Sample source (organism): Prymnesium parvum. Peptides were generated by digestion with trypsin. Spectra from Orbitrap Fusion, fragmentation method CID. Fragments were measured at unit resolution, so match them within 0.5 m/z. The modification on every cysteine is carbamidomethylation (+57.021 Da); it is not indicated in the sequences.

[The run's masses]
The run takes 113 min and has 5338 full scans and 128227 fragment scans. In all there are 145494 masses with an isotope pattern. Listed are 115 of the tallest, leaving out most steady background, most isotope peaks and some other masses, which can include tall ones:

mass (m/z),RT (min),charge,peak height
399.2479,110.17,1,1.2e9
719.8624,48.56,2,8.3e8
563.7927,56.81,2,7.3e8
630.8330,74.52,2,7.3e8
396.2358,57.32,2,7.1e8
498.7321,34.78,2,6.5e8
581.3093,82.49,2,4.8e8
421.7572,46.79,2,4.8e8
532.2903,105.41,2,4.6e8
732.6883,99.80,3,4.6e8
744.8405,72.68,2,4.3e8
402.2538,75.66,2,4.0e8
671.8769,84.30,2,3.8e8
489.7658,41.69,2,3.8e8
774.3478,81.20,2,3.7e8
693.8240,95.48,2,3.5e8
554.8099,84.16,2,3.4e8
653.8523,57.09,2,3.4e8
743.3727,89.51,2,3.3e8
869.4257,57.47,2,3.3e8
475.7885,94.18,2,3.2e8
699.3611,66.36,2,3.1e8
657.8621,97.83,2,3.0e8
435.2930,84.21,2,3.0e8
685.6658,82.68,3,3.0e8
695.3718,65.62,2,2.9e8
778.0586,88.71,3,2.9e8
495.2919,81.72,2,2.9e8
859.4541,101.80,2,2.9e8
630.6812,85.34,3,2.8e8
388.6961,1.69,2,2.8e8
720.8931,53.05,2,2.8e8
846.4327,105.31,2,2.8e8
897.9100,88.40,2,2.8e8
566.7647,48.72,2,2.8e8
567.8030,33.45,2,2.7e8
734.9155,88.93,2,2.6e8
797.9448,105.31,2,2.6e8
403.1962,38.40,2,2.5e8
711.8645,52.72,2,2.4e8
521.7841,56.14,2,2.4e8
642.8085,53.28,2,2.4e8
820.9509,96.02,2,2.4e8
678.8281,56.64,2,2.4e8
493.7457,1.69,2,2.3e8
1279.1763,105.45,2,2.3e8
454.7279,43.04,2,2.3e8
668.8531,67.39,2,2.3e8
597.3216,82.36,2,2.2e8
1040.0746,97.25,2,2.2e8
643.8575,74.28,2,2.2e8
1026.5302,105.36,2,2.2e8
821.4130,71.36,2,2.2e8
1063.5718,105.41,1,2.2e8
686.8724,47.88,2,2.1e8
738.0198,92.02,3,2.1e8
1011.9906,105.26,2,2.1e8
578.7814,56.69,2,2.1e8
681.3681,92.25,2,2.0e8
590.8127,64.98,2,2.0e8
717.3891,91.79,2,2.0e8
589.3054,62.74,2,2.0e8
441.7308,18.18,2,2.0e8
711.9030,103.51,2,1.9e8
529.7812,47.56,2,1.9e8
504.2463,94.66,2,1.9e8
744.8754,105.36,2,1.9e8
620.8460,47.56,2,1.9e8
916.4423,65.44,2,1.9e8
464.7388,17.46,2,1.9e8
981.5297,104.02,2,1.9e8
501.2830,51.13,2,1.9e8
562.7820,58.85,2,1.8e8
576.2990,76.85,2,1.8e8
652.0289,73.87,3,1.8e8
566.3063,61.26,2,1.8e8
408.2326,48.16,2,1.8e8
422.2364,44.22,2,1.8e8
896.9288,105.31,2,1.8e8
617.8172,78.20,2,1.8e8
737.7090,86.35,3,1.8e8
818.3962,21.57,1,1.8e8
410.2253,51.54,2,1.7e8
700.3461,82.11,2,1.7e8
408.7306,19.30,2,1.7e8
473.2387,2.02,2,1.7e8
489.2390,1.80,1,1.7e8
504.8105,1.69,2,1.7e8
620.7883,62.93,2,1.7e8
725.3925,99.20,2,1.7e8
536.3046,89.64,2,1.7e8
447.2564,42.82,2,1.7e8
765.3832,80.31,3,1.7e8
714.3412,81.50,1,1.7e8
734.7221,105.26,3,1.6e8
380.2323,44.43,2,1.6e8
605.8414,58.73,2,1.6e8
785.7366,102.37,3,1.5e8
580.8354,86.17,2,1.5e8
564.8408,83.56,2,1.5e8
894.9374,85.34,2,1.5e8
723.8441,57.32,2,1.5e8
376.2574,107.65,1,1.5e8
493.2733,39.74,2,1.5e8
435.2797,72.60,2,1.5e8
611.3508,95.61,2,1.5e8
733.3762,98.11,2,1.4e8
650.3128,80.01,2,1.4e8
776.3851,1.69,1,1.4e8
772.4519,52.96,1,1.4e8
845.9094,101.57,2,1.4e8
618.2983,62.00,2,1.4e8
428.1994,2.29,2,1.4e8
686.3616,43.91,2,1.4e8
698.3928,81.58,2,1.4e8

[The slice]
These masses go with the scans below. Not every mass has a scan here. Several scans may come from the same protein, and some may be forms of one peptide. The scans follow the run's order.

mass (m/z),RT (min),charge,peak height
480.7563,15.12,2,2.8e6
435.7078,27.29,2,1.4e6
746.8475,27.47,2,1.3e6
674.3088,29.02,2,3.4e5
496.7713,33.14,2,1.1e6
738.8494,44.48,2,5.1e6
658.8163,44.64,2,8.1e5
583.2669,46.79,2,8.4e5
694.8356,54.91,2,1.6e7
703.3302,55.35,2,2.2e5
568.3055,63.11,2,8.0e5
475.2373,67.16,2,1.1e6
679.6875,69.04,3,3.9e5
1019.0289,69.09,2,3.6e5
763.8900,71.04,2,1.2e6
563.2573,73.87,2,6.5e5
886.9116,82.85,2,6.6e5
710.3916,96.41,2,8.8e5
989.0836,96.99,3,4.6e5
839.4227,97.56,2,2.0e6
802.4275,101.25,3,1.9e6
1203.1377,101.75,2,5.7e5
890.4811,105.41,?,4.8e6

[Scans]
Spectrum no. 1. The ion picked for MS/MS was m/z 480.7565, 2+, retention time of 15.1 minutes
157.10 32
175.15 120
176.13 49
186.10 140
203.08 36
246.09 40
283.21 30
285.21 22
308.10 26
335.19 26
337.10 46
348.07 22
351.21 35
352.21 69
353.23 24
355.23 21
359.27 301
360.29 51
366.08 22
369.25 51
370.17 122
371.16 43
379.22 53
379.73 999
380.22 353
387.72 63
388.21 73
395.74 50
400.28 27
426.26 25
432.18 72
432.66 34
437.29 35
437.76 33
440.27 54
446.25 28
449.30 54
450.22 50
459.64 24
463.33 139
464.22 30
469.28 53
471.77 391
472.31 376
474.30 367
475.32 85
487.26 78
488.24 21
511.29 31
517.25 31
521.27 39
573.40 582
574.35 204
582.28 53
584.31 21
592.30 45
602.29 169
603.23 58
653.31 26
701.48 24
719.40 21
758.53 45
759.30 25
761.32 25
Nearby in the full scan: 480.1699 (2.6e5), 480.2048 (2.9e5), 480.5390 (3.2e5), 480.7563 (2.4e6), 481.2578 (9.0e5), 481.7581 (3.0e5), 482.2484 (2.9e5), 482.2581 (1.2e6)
Peaks accounted for: 175.15 y1 +R; 246.09 y2 +A; 359.27 y3 +L; 474.30 y4 +D; 573.40 y5 +V; 701.48 y6 +K; 379.73 y7(2+) +G; 203.08 b2 +SD; 388.21 b4 +GK; 487.26 b5 +V; 602.29 b6 +D; 157.10 y1-H2O; 370.17 b4-H2O; 469.28 b5-H2O; 584.31 b6-H2O; 471.77 precursor-H2O(2+); 360.29 y3 iso1; 475.32 y4 iso1; 488.24 b5 iso1; 574.35 y5 iso1; 603.23 b6 iso1
Interpretation: SDGKVDLAR 0.99

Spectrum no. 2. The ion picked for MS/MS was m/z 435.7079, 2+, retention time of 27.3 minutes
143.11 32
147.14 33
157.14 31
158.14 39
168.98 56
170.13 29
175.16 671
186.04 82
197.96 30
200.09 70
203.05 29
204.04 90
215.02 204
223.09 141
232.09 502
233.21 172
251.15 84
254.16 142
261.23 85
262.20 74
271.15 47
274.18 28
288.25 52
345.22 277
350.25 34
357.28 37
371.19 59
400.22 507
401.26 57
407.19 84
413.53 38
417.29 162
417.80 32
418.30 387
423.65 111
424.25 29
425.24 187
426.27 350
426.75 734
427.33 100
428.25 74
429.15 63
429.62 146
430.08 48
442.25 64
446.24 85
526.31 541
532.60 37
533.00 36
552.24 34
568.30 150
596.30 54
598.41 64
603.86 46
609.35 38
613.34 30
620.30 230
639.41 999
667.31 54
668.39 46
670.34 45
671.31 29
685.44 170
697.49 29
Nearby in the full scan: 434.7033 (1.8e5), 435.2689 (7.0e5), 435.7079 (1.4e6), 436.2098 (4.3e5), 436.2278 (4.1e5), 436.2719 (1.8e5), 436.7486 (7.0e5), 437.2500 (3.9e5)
Peaks accounted for: 175.16 y1 +R; 262.20 y2 +S; 425.24 y3 +Y; 526.31 y4 +T; 639.41 y5 +L; 400.22 y6(2+) +C; 232.09 b2 +AC; 345.22 b3 +L; 446.24 b4 +T; 609.35 b5 +Y; 157.14 y1-H2O; 158.14 y1-NH3; 407.19 y3-H2O; 204.04 a2; 426.75 precursor-H2O(2+)
Interpretation: ACLTYSR 0.99

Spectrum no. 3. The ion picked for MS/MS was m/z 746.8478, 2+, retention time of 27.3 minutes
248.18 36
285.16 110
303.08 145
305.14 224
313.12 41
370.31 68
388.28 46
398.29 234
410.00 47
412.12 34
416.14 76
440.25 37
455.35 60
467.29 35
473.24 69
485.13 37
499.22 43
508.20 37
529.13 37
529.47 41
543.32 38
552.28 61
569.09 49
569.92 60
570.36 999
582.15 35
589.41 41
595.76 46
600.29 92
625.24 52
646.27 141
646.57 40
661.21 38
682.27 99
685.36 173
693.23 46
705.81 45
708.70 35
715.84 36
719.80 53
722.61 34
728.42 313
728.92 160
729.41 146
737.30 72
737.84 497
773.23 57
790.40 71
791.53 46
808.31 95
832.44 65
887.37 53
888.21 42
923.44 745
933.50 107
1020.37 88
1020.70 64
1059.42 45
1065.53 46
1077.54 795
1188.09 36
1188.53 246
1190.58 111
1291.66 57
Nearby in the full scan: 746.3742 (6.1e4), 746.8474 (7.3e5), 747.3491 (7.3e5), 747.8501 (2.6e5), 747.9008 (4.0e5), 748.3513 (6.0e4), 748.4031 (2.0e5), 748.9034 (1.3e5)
Peaks accounted for: 248.18 y2 +TK; 305.14 y3 +G; 570.36 y6 +PPA; 685.36 y7 +D; 832.44 y8 +M[Oxidation]; 933.50 y9 +T; 467.29 y9(2+); 1077.54 y11 +GS; 1190.58 y12 +I; 595.76 y12(2+); 1291.66 y13 +T; 646.27 y13(2+); 303.08 b3 +SNT; 416.14 b4 +I; 661.21 b7 +GST; 808.31 b8 +M[Oxidation]; 923.44 b9 +D; 1188.53 b12 +PPA; 552.28 y6-H2O; 1059.42 y11-H2O; 285.16 b3-H2O; 398.29 b4-H2O; 543.32 b6-NH3; 790.40 b8-H2O; 388.28 a4; 1020.37 y10 or b10; 737.84 precursor-H2O(2+); 791.53 b8-H2O iso1
Interpretation: SNTIGSTM[Oxidation]DPPAGTK 0.99

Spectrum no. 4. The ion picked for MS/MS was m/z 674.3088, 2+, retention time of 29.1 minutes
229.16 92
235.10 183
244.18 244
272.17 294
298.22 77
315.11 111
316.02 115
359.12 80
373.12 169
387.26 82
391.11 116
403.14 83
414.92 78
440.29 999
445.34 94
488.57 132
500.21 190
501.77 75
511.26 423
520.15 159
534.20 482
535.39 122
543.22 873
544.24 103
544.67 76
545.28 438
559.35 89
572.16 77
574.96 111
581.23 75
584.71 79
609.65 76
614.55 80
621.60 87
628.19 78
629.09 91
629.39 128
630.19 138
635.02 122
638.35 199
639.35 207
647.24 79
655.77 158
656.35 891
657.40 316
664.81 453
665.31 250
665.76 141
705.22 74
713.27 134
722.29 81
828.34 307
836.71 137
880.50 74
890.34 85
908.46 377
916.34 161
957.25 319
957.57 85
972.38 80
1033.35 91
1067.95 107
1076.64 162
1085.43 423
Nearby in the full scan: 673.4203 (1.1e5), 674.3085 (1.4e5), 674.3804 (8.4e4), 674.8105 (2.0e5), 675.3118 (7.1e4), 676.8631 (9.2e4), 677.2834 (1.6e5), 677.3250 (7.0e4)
Peaks accounted for: 272.17 y2 +PR; 440.29 y4 +PA; 511.26 y5 +A; 713.27 y7 +SD; 828.34 y8 +D; 414.92 y8(2+); 957.25 y9 +E; 1085.43 y10 +Q; 543.22 y10(2+); 391.11 b3 +YVQ; 520.15 b4 +E; 635.02 b5 +D; 722.29 b6 +S; 908.46 b8 +DA; 373.12 b3-H2O; 705.22 b6-NH3; 890.34 b8-H2O; 235.10 a2; 664.81 precursor-H2O(2+)
Interpretation: YVQEDSDAPAPR 0.99

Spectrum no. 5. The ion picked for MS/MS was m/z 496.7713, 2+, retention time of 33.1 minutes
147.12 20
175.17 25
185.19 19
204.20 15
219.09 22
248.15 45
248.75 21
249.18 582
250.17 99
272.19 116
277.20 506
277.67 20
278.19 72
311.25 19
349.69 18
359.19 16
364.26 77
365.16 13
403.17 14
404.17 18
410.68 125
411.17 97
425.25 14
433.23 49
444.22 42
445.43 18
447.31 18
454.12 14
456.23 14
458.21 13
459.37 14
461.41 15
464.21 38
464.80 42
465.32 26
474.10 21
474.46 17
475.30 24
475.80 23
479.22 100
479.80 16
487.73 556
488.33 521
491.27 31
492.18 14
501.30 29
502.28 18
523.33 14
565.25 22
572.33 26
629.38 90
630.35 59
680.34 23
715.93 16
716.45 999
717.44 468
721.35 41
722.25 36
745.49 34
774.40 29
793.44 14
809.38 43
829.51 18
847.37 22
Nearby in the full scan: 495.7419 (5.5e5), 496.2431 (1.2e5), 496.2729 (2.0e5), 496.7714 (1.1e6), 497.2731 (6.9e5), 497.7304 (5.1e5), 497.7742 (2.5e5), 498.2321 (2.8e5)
Peaks accounted for: 147.12 y1 +K; 248.15 y2 +T; 444.22 y4 +PV; 501.30 y5 +G; 572.33 y6 +A; 629.38 y7 +G; 716.45 y8 +S; 277.20 b2 +YL; 364.26 b3 +S; 745.49 b8; 249.18 a2; 487.73 precursor-H2O(2+); 365.16 b3 iso1; 717.44 y8 iso1
Interpretation: YLSGAGPVTK 0.99

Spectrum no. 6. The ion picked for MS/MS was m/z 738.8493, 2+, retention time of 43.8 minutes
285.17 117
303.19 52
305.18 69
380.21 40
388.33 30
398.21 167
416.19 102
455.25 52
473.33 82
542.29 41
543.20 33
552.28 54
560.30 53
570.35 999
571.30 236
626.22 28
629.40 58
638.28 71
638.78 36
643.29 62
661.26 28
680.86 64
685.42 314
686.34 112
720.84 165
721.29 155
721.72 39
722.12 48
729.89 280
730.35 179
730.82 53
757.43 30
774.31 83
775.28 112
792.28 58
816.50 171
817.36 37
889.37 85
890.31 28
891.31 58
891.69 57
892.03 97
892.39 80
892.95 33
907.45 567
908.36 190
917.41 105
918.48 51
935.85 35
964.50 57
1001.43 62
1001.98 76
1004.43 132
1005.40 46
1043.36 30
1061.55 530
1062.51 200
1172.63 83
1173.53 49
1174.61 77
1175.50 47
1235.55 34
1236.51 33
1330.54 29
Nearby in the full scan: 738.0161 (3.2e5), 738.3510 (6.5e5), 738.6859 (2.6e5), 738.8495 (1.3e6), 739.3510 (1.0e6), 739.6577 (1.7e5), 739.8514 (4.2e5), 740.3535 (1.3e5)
Compared with scan 3, this peptide measures about 16.00 Da lighter. Recurring here: scan 3's b3, b4, b7, y3, y6 and y7. Shifted by that mass: scan 3's b8 to 792.28, b9 to 907.45, b12 to 1172.63, y8 to 816.50, y9 to 917.41.
Peaks accounted for: 305.18 y3 +GTK; 570.35 y6 +PPA; 685.42 y7 +D; 816.50 y8 +M; 917.41 y9 +T; 1061.55 y11 +GS; 1174.61 y12 +I; 303.19 b3 +SNT; 416.19 b4 +I; 560.30 b6 +GS; 661.26 b7 +T; 792.28 b8 +M; 907.45 b9 +D; 1172.63 b12 +PPA; 1330.54 b14 +GT; 552.28 y6-H2O; 285.17 b3-H2O; 398.21 b4-H2O; 542.29 b6-H2O; 643.29 b7-H2O; 774.31 b8-H2O; 889.37 b9-H2O; 388.33 a4; 473.33 y5 or b5; 1004.43 y10 or b10; 729.89 precursor-H2O(2+); 571.30 y6 iso1; 686.34 y7 iso1; 817.36 y8 iso1; 908.36 b9 iso1; 918.48 y9 iso1; 1062.51 y11 iso1; 1173.53 b12 iso1; 1175.50 y12 iso1
Interpretation: SNTIGSTMDPPAGTK 0.99

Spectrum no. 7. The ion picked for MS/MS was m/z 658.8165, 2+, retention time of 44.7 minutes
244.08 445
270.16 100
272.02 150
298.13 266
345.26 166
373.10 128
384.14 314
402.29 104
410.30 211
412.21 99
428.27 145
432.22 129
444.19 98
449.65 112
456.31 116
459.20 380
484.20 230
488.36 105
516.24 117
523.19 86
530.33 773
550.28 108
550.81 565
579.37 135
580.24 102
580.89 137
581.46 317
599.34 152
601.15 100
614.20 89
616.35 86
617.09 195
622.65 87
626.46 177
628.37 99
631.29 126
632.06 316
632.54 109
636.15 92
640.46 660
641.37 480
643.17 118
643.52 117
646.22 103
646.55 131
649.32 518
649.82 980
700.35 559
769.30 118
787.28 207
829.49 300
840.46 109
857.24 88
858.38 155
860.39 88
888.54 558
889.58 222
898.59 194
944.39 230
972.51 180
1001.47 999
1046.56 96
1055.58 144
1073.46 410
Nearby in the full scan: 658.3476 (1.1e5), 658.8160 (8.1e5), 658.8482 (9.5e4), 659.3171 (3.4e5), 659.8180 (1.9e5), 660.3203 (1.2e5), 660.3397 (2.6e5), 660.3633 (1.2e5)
Peaks accounted for: 244.08 y2 +PK; 345.26 y3 +T; 402.29 y4 +G; 459.20 y5 +G; 530.33 y6 +A; 700.35 y8 +GL; 829.49 y9 +E; 944.39 y10 +D; 1001.47 y11 +G; 550.81 y12(2+) +V; 373.10 b4; 617.09 b6 +DE; 787.28 b8 +GL; 858.38 b9 +A; 972.51 b11 +GG; 1073.46 b12 +T; 384.14 y4-H2O; 298.13 b3-H2O; 769.30 b8-H2O; 646.22 a7; 649.82 precursor-H2O(2+)
Interpretation: DTVGDEGLAGGTPK 0.99

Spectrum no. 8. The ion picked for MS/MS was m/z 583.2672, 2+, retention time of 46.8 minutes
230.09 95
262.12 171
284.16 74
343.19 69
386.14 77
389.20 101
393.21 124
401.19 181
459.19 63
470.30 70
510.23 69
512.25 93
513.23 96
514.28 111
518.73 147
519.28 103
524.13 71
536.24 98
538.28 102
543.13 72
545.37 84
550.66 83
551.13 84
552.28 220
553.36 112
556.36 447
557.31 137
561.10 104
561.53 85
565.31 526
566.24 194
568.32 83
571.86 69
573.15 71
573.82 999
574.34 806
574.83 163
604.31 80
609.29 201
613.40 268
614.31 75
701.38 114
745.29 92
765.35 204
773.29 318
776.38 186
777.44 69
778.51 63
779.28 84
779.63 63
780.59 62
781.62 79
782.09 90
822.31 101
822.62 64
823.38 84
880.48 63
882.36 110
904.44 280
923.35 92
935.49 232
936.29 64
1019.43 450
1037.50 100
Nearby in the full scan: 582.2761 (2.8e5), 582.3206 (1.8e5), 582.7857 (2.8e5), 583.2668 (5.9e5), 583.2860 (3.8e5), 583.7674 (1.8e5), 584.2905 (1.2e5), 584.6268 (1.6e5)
Peaks accounted for: 262.12 y2 +DK; 393.21 y3 +M; 524.13 y4 +M; 765.35 y7 +LAG; 880.48 y8 +D; 401.19 b3 +RED; 514.28 b4 +L; 773.29 b7 +AGM; 904.44 b8 +M; 1019.43 b9 +D; 510.23 b9(2+); 568.32 b5-NH3; 573.82 precursor-H2O(2+)
Interpretation: REDLAGMMDK 0.99

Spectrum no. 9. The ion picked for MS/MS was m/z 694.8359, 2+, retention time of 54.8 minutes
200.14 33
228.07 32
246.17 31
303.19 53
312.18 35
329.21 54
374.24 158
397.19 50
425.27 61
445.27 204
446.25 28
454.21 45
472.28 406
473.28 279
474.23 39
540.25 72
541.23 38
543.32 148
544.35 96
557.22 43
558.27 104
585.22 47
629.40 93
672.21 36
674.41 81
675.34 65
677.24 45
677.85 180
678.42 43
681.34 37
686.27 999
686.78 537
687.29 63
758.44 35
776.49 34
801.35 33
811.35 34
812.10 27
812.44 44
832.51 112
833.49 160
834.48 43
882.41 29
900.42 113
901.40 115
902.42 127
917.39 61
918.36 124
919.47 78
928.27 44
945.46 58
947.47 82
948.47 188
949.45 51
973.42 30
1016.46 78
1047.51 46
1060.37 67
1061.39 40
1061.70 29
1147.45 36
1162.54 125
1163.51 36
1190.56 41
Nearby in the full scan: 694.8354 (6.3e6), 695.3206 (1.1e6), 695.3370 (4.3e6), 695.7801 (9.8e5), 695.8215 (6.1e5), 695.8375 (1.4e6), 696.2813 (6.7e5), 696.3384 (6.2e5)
Peaks accounted for: 246.17 y2 +VK; 472.28 y4 +PE; 543.32 y5 +A; 674.41 y6 +M; 832.51 y8 +GT; 947.47 y9 +D; 200.14 b2 +QA; 329.21 b3 +E; 557.22 b5 +ID; 917.39 b9; 454.21 y4-H2O; 758.44 y7-NH3; 312.18 b3-NH3; 425.27 b4-NH3; 540.25 b5-NH3; 900.42 b9-NH3; 686.27 precursor-H2O(2+); 686.78 precursor-NH3(2+)
Interpretation: QAEIDGTMAPEVK 0.99

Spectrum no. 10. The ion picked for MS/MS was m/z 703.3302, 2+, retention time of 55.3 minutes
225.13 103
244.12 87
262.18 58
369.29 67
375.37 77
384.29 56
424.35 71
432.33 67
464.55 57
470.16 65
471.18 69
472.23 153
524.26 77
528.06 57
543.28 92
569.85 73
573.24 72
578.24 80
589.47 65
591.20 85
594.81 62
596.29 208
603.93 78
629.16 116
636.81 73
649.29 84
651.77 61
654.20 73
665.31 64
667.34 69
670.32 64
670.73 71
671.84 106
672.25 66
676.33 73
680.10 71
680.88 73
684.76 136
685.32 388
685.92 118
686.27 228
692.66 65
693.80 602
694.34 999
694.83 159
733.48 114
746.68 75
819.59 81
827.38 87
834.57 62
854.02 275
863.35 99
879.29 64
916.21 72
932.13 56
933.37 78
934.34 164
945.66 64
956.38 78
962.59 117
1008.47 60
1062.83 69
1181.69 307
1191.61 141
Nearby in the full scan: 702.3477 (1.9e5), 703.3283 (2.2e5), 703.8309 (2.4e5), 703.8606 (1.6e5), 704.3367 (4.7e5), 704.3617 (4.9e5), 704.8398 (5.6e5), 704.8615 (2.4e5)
Peaks accounted for: 262.18 y2 +DK; 863.35 y7; 432.33 y7(2+); 934.34 y8 +A; 1191.61 y10 +EQ; 596.29 y10(2+); 472.23 b4; 543.28 b5 +A; 244.12 y2-H2O; 685.32 b6-H2O; 694.34 precursor-H2O(2+)
Interpretation: TIEQACNDVLDK 0.99

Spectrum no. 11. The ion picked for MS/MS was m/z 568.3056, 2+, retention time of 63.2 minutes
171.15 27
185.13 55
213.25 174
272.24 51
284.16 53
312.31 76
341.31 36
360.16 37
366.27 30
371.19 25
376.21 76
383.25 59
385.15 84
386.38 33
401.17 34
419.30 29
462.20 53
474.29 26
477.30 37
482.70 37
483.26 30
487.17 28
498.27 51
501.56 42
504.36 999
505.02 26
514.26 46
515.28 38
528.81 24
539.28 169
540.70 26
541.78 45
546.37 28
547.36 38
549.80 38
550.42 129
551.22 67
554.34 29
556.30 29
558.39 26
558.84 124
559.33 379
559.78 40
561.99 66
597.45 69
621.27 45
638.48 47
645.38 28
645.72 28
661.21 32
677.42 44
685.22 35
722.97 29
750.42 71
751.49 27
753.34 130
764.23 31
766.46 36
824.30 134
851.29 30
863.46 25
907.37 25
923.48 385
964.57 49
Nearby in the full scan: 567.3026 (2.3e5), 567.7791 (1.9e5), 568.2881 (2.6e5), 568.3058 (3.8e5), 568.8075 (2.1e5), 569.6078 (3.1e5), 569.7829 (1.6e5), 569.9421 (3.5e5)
Peaks accounted for: 376.21 y3 +NSR; 539.28 y4 +Y; 753.34 y6 +DV; 824.30 y7 +A; 923.48 y8 +V; 213.25 b2 +LV; 312.31 b3 +V; 383.25 b4 +A; 498.27 b5 +D; 597.45 b6 +V; 185.13 a2; 284.16 a3; 559.33 precursor-H2O(2+)
Interpretation: LVVADVYNSR 0.99

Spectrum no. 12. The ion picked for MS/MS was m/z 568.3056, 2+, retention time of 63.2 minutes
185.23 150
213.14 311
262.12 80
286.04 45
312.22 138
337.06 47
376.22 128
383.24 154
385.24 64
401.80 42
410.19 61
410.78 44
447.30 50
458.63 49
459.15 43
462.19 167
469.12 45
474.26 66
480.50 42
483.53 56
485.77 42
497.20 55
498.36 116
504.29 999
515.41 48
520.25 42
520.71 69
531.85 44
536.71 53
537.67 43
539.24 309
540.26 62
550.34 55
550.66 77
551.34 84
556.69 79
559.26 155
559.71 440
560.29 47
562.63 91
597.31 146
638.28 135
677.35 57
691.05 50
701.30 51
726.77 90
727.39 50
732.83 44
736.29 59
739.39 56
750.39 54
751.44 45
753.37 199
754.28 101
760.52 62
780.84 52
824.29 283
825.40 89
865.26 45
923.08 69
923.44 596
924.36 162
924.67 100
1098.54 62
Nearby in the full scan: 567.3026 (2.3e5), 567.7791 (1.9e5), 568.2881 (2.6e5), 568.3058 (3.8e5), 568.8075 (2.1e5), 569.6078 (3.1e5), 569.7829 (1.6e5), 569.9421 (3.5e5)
The same precursor as scan 11 and at about the same time. The peaks in common include scan 11's b4, b5, b6, y3, y4, y6, y7 and y8.
Peaks accounted for: 262.12 y2 +SR; 376.22 y3 +N; 539.24 y4 +Y; 638.28 y5 +V; 753.37 y6 +D; 824.29 y7 +A; 923.44 y8 +V; 462.19 y8(2+); 213.14 b2 +LV; 312.22 b3 +V; 383.24 b4 +A; 498.36 b5 +D; 597.31 b6 +V; 760.52 b7 +Y; 736.29 y6-NH3; 185.23 a2; 559.71 precursor-H2O(2+); 540.26 y4 iso1; 754.28 y6 iso1; 825.40 y7 iso1; 924.36 y8 iso1
Interpretation: LVVADVYNSR 0.99

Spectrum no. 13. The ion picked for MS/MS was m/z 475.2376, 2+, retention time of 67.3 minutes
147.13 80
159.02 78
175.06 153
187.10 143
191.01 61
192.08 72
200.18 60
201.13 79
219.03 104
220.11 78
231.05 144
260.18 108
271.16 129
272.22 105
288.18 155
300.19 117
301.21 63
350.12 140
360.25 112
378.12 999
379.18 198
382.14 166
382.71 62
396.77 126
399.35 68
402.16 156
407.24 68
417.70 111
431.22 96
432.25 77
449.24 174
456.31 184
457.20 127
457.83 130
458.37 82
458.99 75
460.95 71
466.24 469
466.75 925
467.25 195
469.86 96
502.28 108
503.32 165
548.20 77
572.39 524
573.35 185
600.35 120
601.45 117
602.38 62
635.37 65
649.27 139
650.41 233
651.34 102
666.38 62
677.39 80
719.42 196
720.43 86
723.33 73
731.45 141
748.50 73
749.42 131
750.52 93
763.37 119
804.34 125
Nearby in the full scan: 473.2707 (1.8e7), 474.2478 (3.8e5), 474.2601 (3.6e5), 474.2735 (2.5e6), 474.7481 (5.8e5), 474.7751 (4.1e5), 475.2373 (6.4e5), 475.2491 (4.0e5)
Peaks accounted for: 175.06 y1 +R; 288.18 y2 +L; 402.16 y3 +N; 572.39 y5 +VA; 719.42 y6 +F; 417.70 y7(2+) +D; 231.05 b2 +DD; 378.12 b3 +F; 548.20 b5 +VA; 271.16 y2-NH3; 350.12 a3; 449.24 a4; 360.25 y6(2+) or b3-H2O; 466.24 precursor-H2O(2+); 379.18 b3 iso1; 573.35 y5 iso1; 720.43 y6 iso1
Interpretation: DDFVANLR 0.95

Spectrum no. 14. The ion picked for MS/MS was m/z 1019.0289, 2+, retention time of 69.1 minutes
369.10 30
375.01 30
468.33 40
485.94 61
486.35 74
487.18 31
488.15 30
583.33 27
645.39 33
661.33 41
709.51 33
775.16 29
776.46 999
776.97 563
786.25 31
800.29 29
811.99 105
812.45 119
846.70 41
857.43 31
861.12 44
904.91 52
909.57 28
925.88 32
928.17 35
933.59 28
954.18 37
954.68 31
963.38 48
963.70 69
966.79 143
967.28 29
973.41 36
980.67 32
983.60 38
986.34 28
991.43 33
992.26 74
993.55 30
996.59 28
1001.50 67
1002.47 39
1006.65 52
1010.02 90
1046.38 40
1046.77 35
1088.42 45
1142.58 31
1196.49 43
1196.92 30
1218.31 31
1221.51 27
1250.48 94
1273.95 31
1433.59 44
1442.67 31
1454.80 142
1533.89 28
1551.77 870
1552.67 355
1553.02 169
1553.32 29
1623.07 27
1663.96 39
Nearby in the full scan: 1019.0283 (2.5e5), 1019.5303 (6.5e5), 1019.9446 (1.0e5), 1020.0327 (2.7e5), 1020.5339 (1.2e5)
Peaks accounted for: 375.01 y3 +AER; 1046.38 y9; 1454.80 y13; 1551.77 y14 +P; 776.46 y14(2+); 811.99 y15(2+) +A; 486.35 b5; 583.33 b6 +P; 991.43 b10; 1142.58 y10-NH3; 1533.89 y14-H2O; 966.79 y18-H2O(2+); 468.33 b5-H2O; 973.41 b10-H2O; 1010.02 precursor-H2O(2+); 487.18 b5 iso1; 1552.67 y14 iso1
Interpretation: SVEVAPPPTISQQQSIAER 0.99

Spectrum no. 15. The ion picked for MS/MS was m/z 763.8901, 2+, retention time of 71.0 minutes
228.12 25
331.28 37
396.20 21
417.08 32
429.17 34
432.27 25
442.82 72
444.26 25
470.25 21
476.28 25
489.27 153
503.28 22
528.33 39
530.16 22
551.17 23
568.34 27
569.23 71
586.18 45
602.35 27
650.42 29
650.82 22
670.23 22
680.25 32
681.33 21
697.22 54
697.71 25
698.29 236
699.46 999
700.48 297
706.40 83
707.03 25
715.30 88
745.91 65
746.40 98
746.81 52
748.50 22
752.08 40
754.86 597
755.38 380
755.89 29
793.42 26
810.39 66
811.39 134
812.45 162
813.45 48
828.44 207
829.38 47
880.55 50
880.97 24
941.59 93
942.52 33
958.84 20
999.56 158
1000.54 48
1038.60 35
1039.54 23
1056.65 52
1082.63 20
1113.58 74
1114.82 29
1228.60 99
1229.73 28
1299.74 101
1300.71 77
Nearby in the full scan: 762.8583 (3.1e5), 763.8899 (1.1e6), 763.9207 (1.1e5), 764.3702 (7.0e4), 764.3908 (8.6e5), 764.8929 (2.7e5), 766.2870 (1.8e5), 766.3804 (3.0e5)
Peaks accounted for: 331.28 y3 +GVR; 432.27 y4 +T; 489.27 y5 +G; 602.35 y6 +L; 699.46 y7 +P; 812.45 y8 +L; 941.59 y9 +E; 1056.65 y10 +D; 1113.58 y11 +G; 1228.60 y12 +D; 1299.74 y13 +A; 650.42 y13(2+); 228.12 b2 +QV; 586.18 b6; 715.30 b7 +E; 828.44 b8 +L; 396.20 b4-H2O; 568.34 b6-H2O; 569.23 b6-NH3; 697.22 b7-H2O; 698.29 b7-NH3; 810.39 b8-H2O; 811.39 b8-NH3; 754.86 precursor-H2O(2+); 700.48 y7 iso1; 813.45 y8 iso1; 829.38 b8 iso1; 942.52 y9 iso1; 1229.73 y12 iso1; 1300.71 y13 iso1
Interpretation: QVADGDELPLGTGVR 0.99

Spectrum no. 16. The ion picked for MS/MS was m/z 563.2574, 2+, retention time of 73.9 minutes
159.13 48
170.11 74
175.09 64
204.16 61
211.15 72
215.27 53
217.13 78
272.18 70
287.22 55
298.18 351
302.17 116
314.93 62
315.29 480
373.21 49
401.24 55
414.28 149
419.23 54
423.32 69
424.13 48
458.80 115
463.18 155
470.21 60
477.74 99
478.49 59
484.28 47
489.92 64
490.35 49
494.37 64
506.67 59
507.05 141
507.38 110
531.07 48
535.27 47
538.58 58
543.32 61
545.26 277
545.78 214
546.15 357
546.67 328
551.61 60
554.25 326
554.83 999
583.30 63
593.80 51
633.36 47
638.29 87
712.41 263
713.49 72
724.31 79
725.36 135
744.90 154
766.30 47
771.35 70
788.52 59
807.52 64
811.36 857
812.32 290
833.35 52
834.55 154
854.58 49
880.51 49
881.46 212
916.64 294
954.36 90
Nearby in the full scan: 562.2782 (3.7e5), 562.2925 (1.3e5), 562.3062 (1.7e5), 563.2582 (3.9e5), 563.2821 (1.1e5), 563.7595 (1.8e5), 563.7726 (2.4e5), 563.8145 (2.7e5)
Peaks accounted for: 175.09 y1 +R; 423.32 y3 +FT; 583.30 y4 +C; 712.41 y5 +E; 811.36 y6 +V; 315.29 b2 +WQ; 414.28 b3 +V; 543.32 b4 +E; 298.18 b2-NH3; 833.35 b6-NH3; 287.22 a2; 554.25 precursor-H2O(2+); 713.49 y5 iso1; 812.32 y6 iso1
Interpretation: WQVECFTR 0.99

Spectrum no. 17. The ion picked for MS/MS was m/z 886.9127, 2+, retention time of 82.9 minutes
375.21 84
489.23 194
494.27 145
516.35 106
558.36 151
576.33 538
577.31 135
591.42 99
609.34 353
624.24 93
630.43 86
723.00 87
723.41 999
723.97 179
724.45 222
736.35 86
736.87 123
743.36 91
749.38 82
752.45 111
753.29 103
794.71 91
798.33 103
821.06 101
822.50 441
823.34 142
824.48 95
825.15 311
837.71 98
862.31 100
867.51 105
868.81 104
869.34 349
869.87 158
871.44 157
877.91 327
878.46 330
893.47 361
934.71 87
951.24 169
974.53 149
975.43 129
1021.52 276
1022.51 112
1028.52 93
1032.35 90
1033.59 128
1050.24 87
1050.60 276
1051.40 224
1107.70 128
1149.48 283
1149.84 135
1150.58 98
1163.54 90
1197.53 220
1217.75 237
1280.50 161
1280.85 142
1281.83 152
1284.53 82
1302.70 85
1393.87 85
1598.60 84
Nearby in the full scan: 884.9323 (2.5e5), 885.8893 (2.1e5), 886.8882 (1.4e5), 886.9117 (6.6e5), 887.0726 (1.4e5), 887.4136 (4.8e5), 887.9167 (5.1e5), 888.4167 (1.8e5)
Peaks accounted for: 375.21 y3 +EAR; 489.23 y4 +N; 576.33 y5 +S; 723.41 y6 +F; 822.50 y7 +V; 893.47 y8 +A; 1021.52 y9 +Q; 1149.48 y10 +Q; 1280.50 y11 +M; 624.24 b5; 752.45 b6 +Q; 1050.60 b9 +QAV; 1197.53 b10 +F; 1284.53 b11 +S; 1598.60 b14 +NEA; 862.31 b7-H2O; 877.91 precursor-H2O(2+); 577.31 y5 iso1; 823.34 y7 iso1; 1022.51 y9 iso1; 1051.40 b9 iso1
Interpretation: YSELMQQAVFSNEAR 0.99

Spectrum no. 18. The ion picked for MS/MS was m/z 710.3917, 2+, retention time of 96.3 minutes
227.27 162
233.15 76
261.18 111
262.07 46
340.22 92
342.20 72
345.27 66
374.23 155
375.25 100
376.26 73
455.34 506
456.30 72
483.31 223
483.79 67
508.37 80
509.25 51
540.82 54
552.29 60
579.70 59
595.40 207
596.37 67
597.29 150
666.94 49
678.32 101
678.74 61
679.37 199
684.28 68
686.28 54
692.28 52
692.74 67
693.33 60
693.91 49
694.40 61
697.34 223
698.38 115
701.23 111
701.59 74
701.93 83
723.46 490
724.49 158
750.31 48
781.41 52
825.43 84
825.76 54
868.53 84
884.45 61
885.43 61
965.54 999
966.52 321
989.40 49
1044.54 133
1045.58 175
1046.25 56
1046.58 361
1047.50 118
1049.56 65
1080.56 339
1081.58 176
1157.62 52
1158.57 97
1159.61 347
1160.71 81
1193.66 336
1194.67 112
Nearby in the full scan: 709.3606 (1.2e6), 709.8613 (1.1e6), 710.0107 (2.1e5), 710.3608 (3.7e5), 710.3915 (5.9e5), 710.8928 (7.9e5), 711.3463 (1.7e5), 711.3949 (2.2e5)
Peaks accounted for: 345.27 y3 +GLR; 508.37 y4 +Y; 595.40 y5 +S; 694.40 y6 +V; 781.41 y7 +S; 868.53 y8 +S; 965.54 y9 +P; 483.31 y9(2+); 1080.56 y10 +D; 540.82 y10(2+); 1193.66 y11 +L; 597.29 y11(2+); 227.27 b2 +LL; 340.22 b3 +L; 455.34 b4 +D; 552.29 b5 +P; 825.43 b8 +SSV; 701.59 precursor-H2O(2+); 456.30 b4 iso1; 596.37 y5 iso1; 966.52 y9 iso1; 1081.58 y10 iso1; 1194.67 y11 iso1
Interpretation: LLLDPSSVSYGLR 0.99

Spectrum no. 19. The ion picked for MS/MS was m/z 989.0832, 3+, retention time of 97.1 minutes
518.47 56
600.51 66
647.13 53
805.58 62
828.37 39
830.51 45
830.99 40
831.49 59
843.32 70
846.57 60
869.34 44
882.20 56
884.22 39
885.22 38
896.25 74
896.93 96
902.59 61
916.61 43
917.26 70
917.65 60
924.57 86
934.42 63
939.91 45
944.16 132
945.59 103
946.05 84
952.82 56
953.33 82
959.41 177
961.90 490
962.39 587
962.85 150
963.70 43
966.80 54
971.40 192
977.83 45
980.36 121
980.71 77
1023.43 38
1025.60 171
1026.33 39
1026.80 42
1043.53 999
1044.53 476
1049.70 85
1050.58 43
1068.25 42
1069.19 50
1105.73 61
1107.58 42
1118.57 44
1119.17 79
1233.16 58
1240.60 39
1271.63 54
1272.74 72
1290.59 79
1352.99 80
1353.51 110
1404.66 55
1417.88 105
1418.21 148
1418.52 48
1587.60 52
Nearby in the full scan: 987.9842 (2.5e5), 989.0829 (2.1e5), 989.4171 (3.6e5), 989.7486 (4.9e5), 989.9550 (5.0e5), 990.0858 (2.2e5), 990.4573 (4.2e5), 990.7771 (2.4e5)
Peaks accounted for: 518.47 y4; 805.58 y7 +SAE; 934.42 y8 +E; 1049.70 y9 +D; 962.39 y18(2+); 830.51 b9; 1043.53 b12 +GGV; 1271.63 b14 +PM; 1587.60 b18; 1353.51 b28(2+); 869.34 b10-H2O; 1025.60 b12-H2O; 953.33 y18-H2O(2+) or y18-NH3(2+); 1417.88 b29(2+) or y29-H2O(2+); 1044.53 b12 iso1; 1050.58 y9 iso1
Interpretation: LGDMGLGGEGGVPMGDGSDDVDESAEKEEL 0.90

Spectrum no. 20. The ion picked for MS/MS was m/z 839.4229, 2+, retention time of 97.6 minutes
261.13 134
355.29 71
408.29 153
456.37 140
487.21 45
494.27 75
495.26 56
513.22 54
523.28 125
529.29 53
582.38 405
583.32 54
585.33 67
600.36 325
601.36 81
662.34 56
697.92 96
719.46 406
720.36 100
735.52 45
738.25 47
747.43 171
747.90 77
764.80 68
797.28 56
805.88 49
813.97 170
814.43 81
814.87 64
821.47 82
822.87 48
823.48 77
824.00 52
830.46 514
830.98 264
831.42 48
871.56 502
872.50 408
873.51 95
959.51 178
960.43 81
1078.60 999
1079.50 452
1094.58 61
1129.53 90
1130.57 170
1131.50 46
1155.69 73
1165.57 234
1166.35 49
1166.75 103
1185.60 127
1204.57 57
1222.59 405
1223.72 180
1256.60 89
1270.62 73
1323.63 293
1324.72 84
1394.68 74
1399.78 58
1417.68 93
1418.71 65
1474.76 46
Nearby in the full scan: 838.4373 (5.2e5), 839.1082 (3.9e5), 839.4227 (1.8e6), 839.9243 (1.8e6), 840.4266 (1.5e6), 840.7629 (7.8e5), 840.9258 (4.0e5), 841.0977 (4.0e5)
Peaks accounted for: 261.13 y3 +GGK; 408.29 y4 +F; 523.28 y5 +D; 719.46 y7 +PV; 1078.60 y10 +PFD; 1165.57 y11 +S; 1222.59 y12 +G; 1323.63 y13 +T; 662.34 y13(2+); 1394.68 y14 +A; 697.92 y14(2+); 747.43 y15(2+) +V; 355.29 b4; 456.37 b5 +T; 513.22 b6 +G; 600.36 b7 +S; 959.51 b10 +PFD; 1155.69 b12 +PV; 1270.62 b13 +D; 1417.68 b14 +F; 1474.76 b15 +G; 1204.57 y12-H2O; 582.38 b7-H2O; 1399.78 b14-H2O; 830.46 precursor-H2O(2+); 601.36 b7 iso1; 720.36 y7 iso1; 960.43 b10 iso1; 1079.50 y10 iso1; 1223.72 y12 iso1; 1324.72 y13 iso1; 1418.71 b14 iso1
Interpretation: AIVATGSPFDPVDFGGK 0.99

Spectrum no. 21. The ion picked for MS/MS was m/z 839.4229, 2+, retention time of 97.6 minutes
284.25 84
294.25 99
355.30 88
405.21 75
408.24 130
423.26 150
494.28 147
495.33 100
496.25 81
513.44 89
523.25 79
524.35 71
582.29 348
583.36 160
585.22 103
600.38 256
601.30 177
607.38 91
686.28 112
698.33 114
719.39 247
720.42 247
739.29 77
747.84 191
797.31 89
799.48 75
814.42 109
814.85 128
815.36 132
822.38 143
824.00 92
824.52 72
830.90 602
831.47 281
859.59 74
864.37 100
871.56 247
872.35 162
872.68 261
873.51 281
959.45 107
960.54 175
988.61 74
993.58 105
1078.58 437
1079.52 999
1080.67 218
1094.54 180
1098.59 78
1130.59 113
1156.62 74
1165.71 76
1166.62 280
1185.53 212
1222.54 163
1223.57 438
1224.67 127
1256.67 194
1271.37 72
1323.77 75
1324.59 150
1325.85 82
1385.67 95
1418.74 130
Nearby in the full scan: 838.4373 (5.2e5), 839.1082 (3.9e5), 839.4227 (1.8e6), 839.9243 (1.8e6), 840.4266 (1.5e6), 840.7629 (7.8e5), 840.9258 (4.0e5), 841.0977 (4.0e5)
The same precursor as scan 20 and at about the same time. Recurring here: that scan's b10, y4, y5, y7, y10, y11, y12 and y13.
Peaks accounted for: 408.24 y4; 523.25 y5 +D; 719.39 y7 +PV; 1078.58 y10 +PFD; 1165.71 y11 +S; 1222.54 y12 +G; 1323.77 y13 +T; 284.25 b3 +AIV; 355.30 b4 +A; 513.44 b6 +TG; 600.38 b7 +S; 959.45 b10 +PFD; 582.29 b7-H2O; 830.90 precursor-H2O(2+); 583.36 b7-H2O iso1
Interpretation: AIVATGSPFDPVDFGGK 0.99

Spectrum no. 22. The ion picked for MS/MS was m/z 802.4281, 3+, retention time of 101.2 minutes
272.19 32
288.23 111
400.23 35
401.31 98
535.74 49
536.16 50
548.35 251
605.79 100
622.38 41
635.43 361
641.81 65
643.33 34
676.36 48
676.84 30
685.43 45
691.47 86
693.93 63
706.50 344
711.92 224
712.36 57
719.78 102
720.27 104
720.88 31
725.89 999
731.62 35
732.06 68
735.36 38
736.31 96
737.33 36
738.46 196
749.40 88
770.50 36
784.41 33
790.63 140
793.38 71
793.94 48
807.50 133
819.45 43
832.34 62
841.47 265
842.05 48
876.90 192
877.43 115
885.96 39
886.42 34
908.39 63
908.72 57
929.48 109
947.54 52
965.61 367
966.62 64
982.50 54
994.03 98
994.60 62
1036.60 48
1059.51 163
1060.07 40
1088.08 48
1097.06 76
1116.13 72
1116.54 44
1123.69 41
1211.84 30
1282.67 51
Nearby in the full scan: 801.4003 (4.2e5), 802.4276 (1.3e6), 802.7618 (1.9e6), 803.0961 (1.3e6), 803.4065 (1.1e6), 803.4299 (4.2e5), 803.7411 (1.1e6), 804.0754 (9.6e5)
Peaks accounted for: 288.23 y2 +LR; 401.31 y3 +L; 548.35 y4 +F; 635.43 y5 +S; 706.50 y6 +A; 807.50 y7 +T; 965.61 y9 +GT; 1036.60 y10 +A; 1123.69 y11 +S; 793.94 y15(2+); 1097.06 y21(2+); 691.47 b7; 819.45 b8 +Q; 982.50 b9 +Y; 1282.67 b12 +TQA; 685.43 b13(2+) +S; 749.40 b15(2+) +AG; 885.96 b18(2+) +TTA; 929.48 b19(2+) +S; 1059.51 b21(2+) +FL; 1116.13 b22(2+) +L; 947.54 y9-H2O; 676.36 b13-H2O(2+); 711.92 b14-H2O(2+); 841.47 b17-H2O(2+); 876.90 b18-H2O(2+); 994.03 b20-H2O(2+); 966.62 y9 iso1
Interpretation: LVPPQGVQYTQASAGTTASFLLR 0.99

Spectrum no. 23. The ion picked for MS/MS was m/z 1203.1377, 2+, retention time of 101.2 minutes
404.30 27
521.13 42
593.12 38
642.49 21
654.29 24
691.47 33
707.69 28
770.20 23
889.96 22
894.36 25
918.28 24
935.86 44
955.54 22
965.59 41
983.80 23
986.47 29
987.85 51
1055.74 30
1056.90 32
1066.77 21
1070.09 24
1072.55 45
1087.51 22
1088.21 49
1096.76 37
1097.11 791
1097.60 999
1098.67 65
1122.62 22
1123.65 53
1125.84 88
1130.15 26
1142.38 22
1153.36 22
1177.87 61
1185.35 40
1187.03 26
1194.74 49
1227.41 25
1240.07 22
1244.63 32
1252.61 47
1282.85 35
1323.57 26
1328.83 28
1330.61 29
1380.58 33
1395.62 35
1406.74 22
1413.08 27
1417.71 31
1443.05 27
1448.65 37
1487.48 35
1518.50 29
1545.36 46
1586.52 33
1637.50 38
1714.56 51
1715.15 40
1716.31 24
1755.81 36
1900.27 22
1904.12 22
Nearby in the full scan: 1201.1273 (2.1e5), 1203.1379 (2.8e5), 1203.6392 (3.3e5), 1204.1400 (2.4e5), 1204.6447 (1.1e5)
The same neutral mass as scan 22, at another charge and at about the same time. Recurring here: scan 22's b7, b12, y11 and y21(2+).
Peaks accounted for: 1123.65 y11; 1097.11 y21(2+); 691.47 b7; 1282.85 b12; 1406.74 y14-NH3; 1066.77 b10-NH3; 1055.74 a10
Interpretation: LVPPQGVQYTQASAGTTASFLLR 0.90

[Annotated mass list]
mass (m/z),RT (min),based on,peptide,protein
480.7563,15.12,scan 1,SDGKVDLAR,Uncharacterized protein (A0AB34J760)
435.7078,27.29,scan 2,ACLTYSR,Malic enzyme (A0AB34JLQ1)
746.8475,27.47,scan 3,SNTIGSTM[Oxidation]DPPAGTK,Uncharacterized protein (A0AB34J760)
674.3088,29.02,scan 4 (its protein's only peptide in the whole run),YVQEDSDAPAPR,Uncharacterized protein (A0AB34JRM7) (rests on one peptide)
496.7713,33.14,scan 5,YLSGAGPVTK,Digalactosyldiacylglycerol synthase (A0AB34IRU8)
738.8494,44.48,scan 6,SNTIGSTMDPPAGTK,Uncharacterized protein (A0AB34J760)
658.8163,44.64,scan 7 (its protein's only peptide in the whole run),DTVGDEGLAGGTPK,Uncharacterized protein (A0AB34JUE8) (rests on one peptide)
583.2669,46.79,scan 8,REDLAGMMDK,Saposin B-type domain-containing protein (A0AB34IMY7)
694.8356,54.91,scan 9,QAEIDGTMAPEVK,Uncharacterized protein (A0AB34J760)
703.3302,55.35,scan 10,TIEQACNDVLDK,Saposin B-type domain-containing protein (A0AB34IMY7)
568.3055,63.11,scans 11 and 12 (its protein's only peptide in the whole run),LVVADVYNSR,Ubiquitin carboxyl-terminal hydrolase (A0AB34JW78) (rests on one peptide)
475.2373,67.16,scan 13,DDFVANLR,Malic enzyme (A0AB34JLQ1)
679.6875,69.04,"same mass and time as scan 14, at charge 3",SVEVAPPPTISQQQSIAER,Digalactosyldiacylglycerol synthase (A0AB34IRU8)
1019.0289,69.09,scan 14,SVEVAPPPTISQQQSIAER,Digalactosyldiacylglycerol synthase (A0AB34IRU8)
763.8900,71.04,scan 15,QVADGDELPLGTGVR,hydroxyacylglutathione hydrolase (A0AB34JPI7)
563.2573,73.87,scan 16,WQVECFTR,Xaa-Pro aminopeptidase (A0AB34ITT1)
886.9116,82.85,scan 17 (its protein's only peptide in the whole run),YSELMQQAVFSNEAR,Transmembrane 9 superfamily member (A0AB34JWM3) (rests on one peptide)
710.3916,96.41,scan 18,LLLDPSSVSYGLR,Xaa-Pro aminopeptidase (A0AB34ITT1)
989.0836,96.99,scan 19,LGDMGLGGEGGVPMGDGSDDVDESAEKEEL,Saposin B-type domain-containing protein (A0AB34IMY7)
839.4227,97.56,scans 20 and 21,AIVATGSPFDPVDFGGK,Malic enzyme (A0AB34JLQ1)
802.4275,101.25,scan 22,LVPPQGVQYTQASAGTTASFLLR,Uncharacterized protein (A0AB34J760)
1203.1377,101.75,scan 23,LVPPQGVQYTQASAGTTASFLLR,Uncharacterized protein (A0AB34J760)
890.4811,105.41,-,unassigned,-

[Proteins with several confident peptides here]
- Scans 1, 3, 6, 9, 22 and 23: 4 peptides of Uncharacterized protein (AB1Y20_004177, A0AB34J760). These scans cover residues 37-59, 71-83, 112-120 and 211-225 of its 313 residues.
- Scans 2, 13, 20 and 21: 3 peptides of Malic enzyme (AB1Y20_021326, A0AB34JLQ1). These scans cover residues 107-114, 160-166 and 482-498 of its 612 residues.
- Scans 5 and 14: 2 peptides of Digalactosyldiacylglycerol synthase (AB1Y20_010561, A0AB34IRU8). These scans cover residues 540-549 and 572-590 of its 596 residues.
- Scans 8, 10 and 19: 3 peptides of Saposin B-type domain-containing protein (AB1Y20_013267, A0AB34IMY7). These scans cover residues 149-160 and 238-277 of its 277 residues.
- Scans 16 and 18: 2 peptides of Xaa-Pro aminopeptidase (AB1Y20_007803, A0AB34ITT1). These scans cover residues 327-339 and 480-487 of its 672 residues.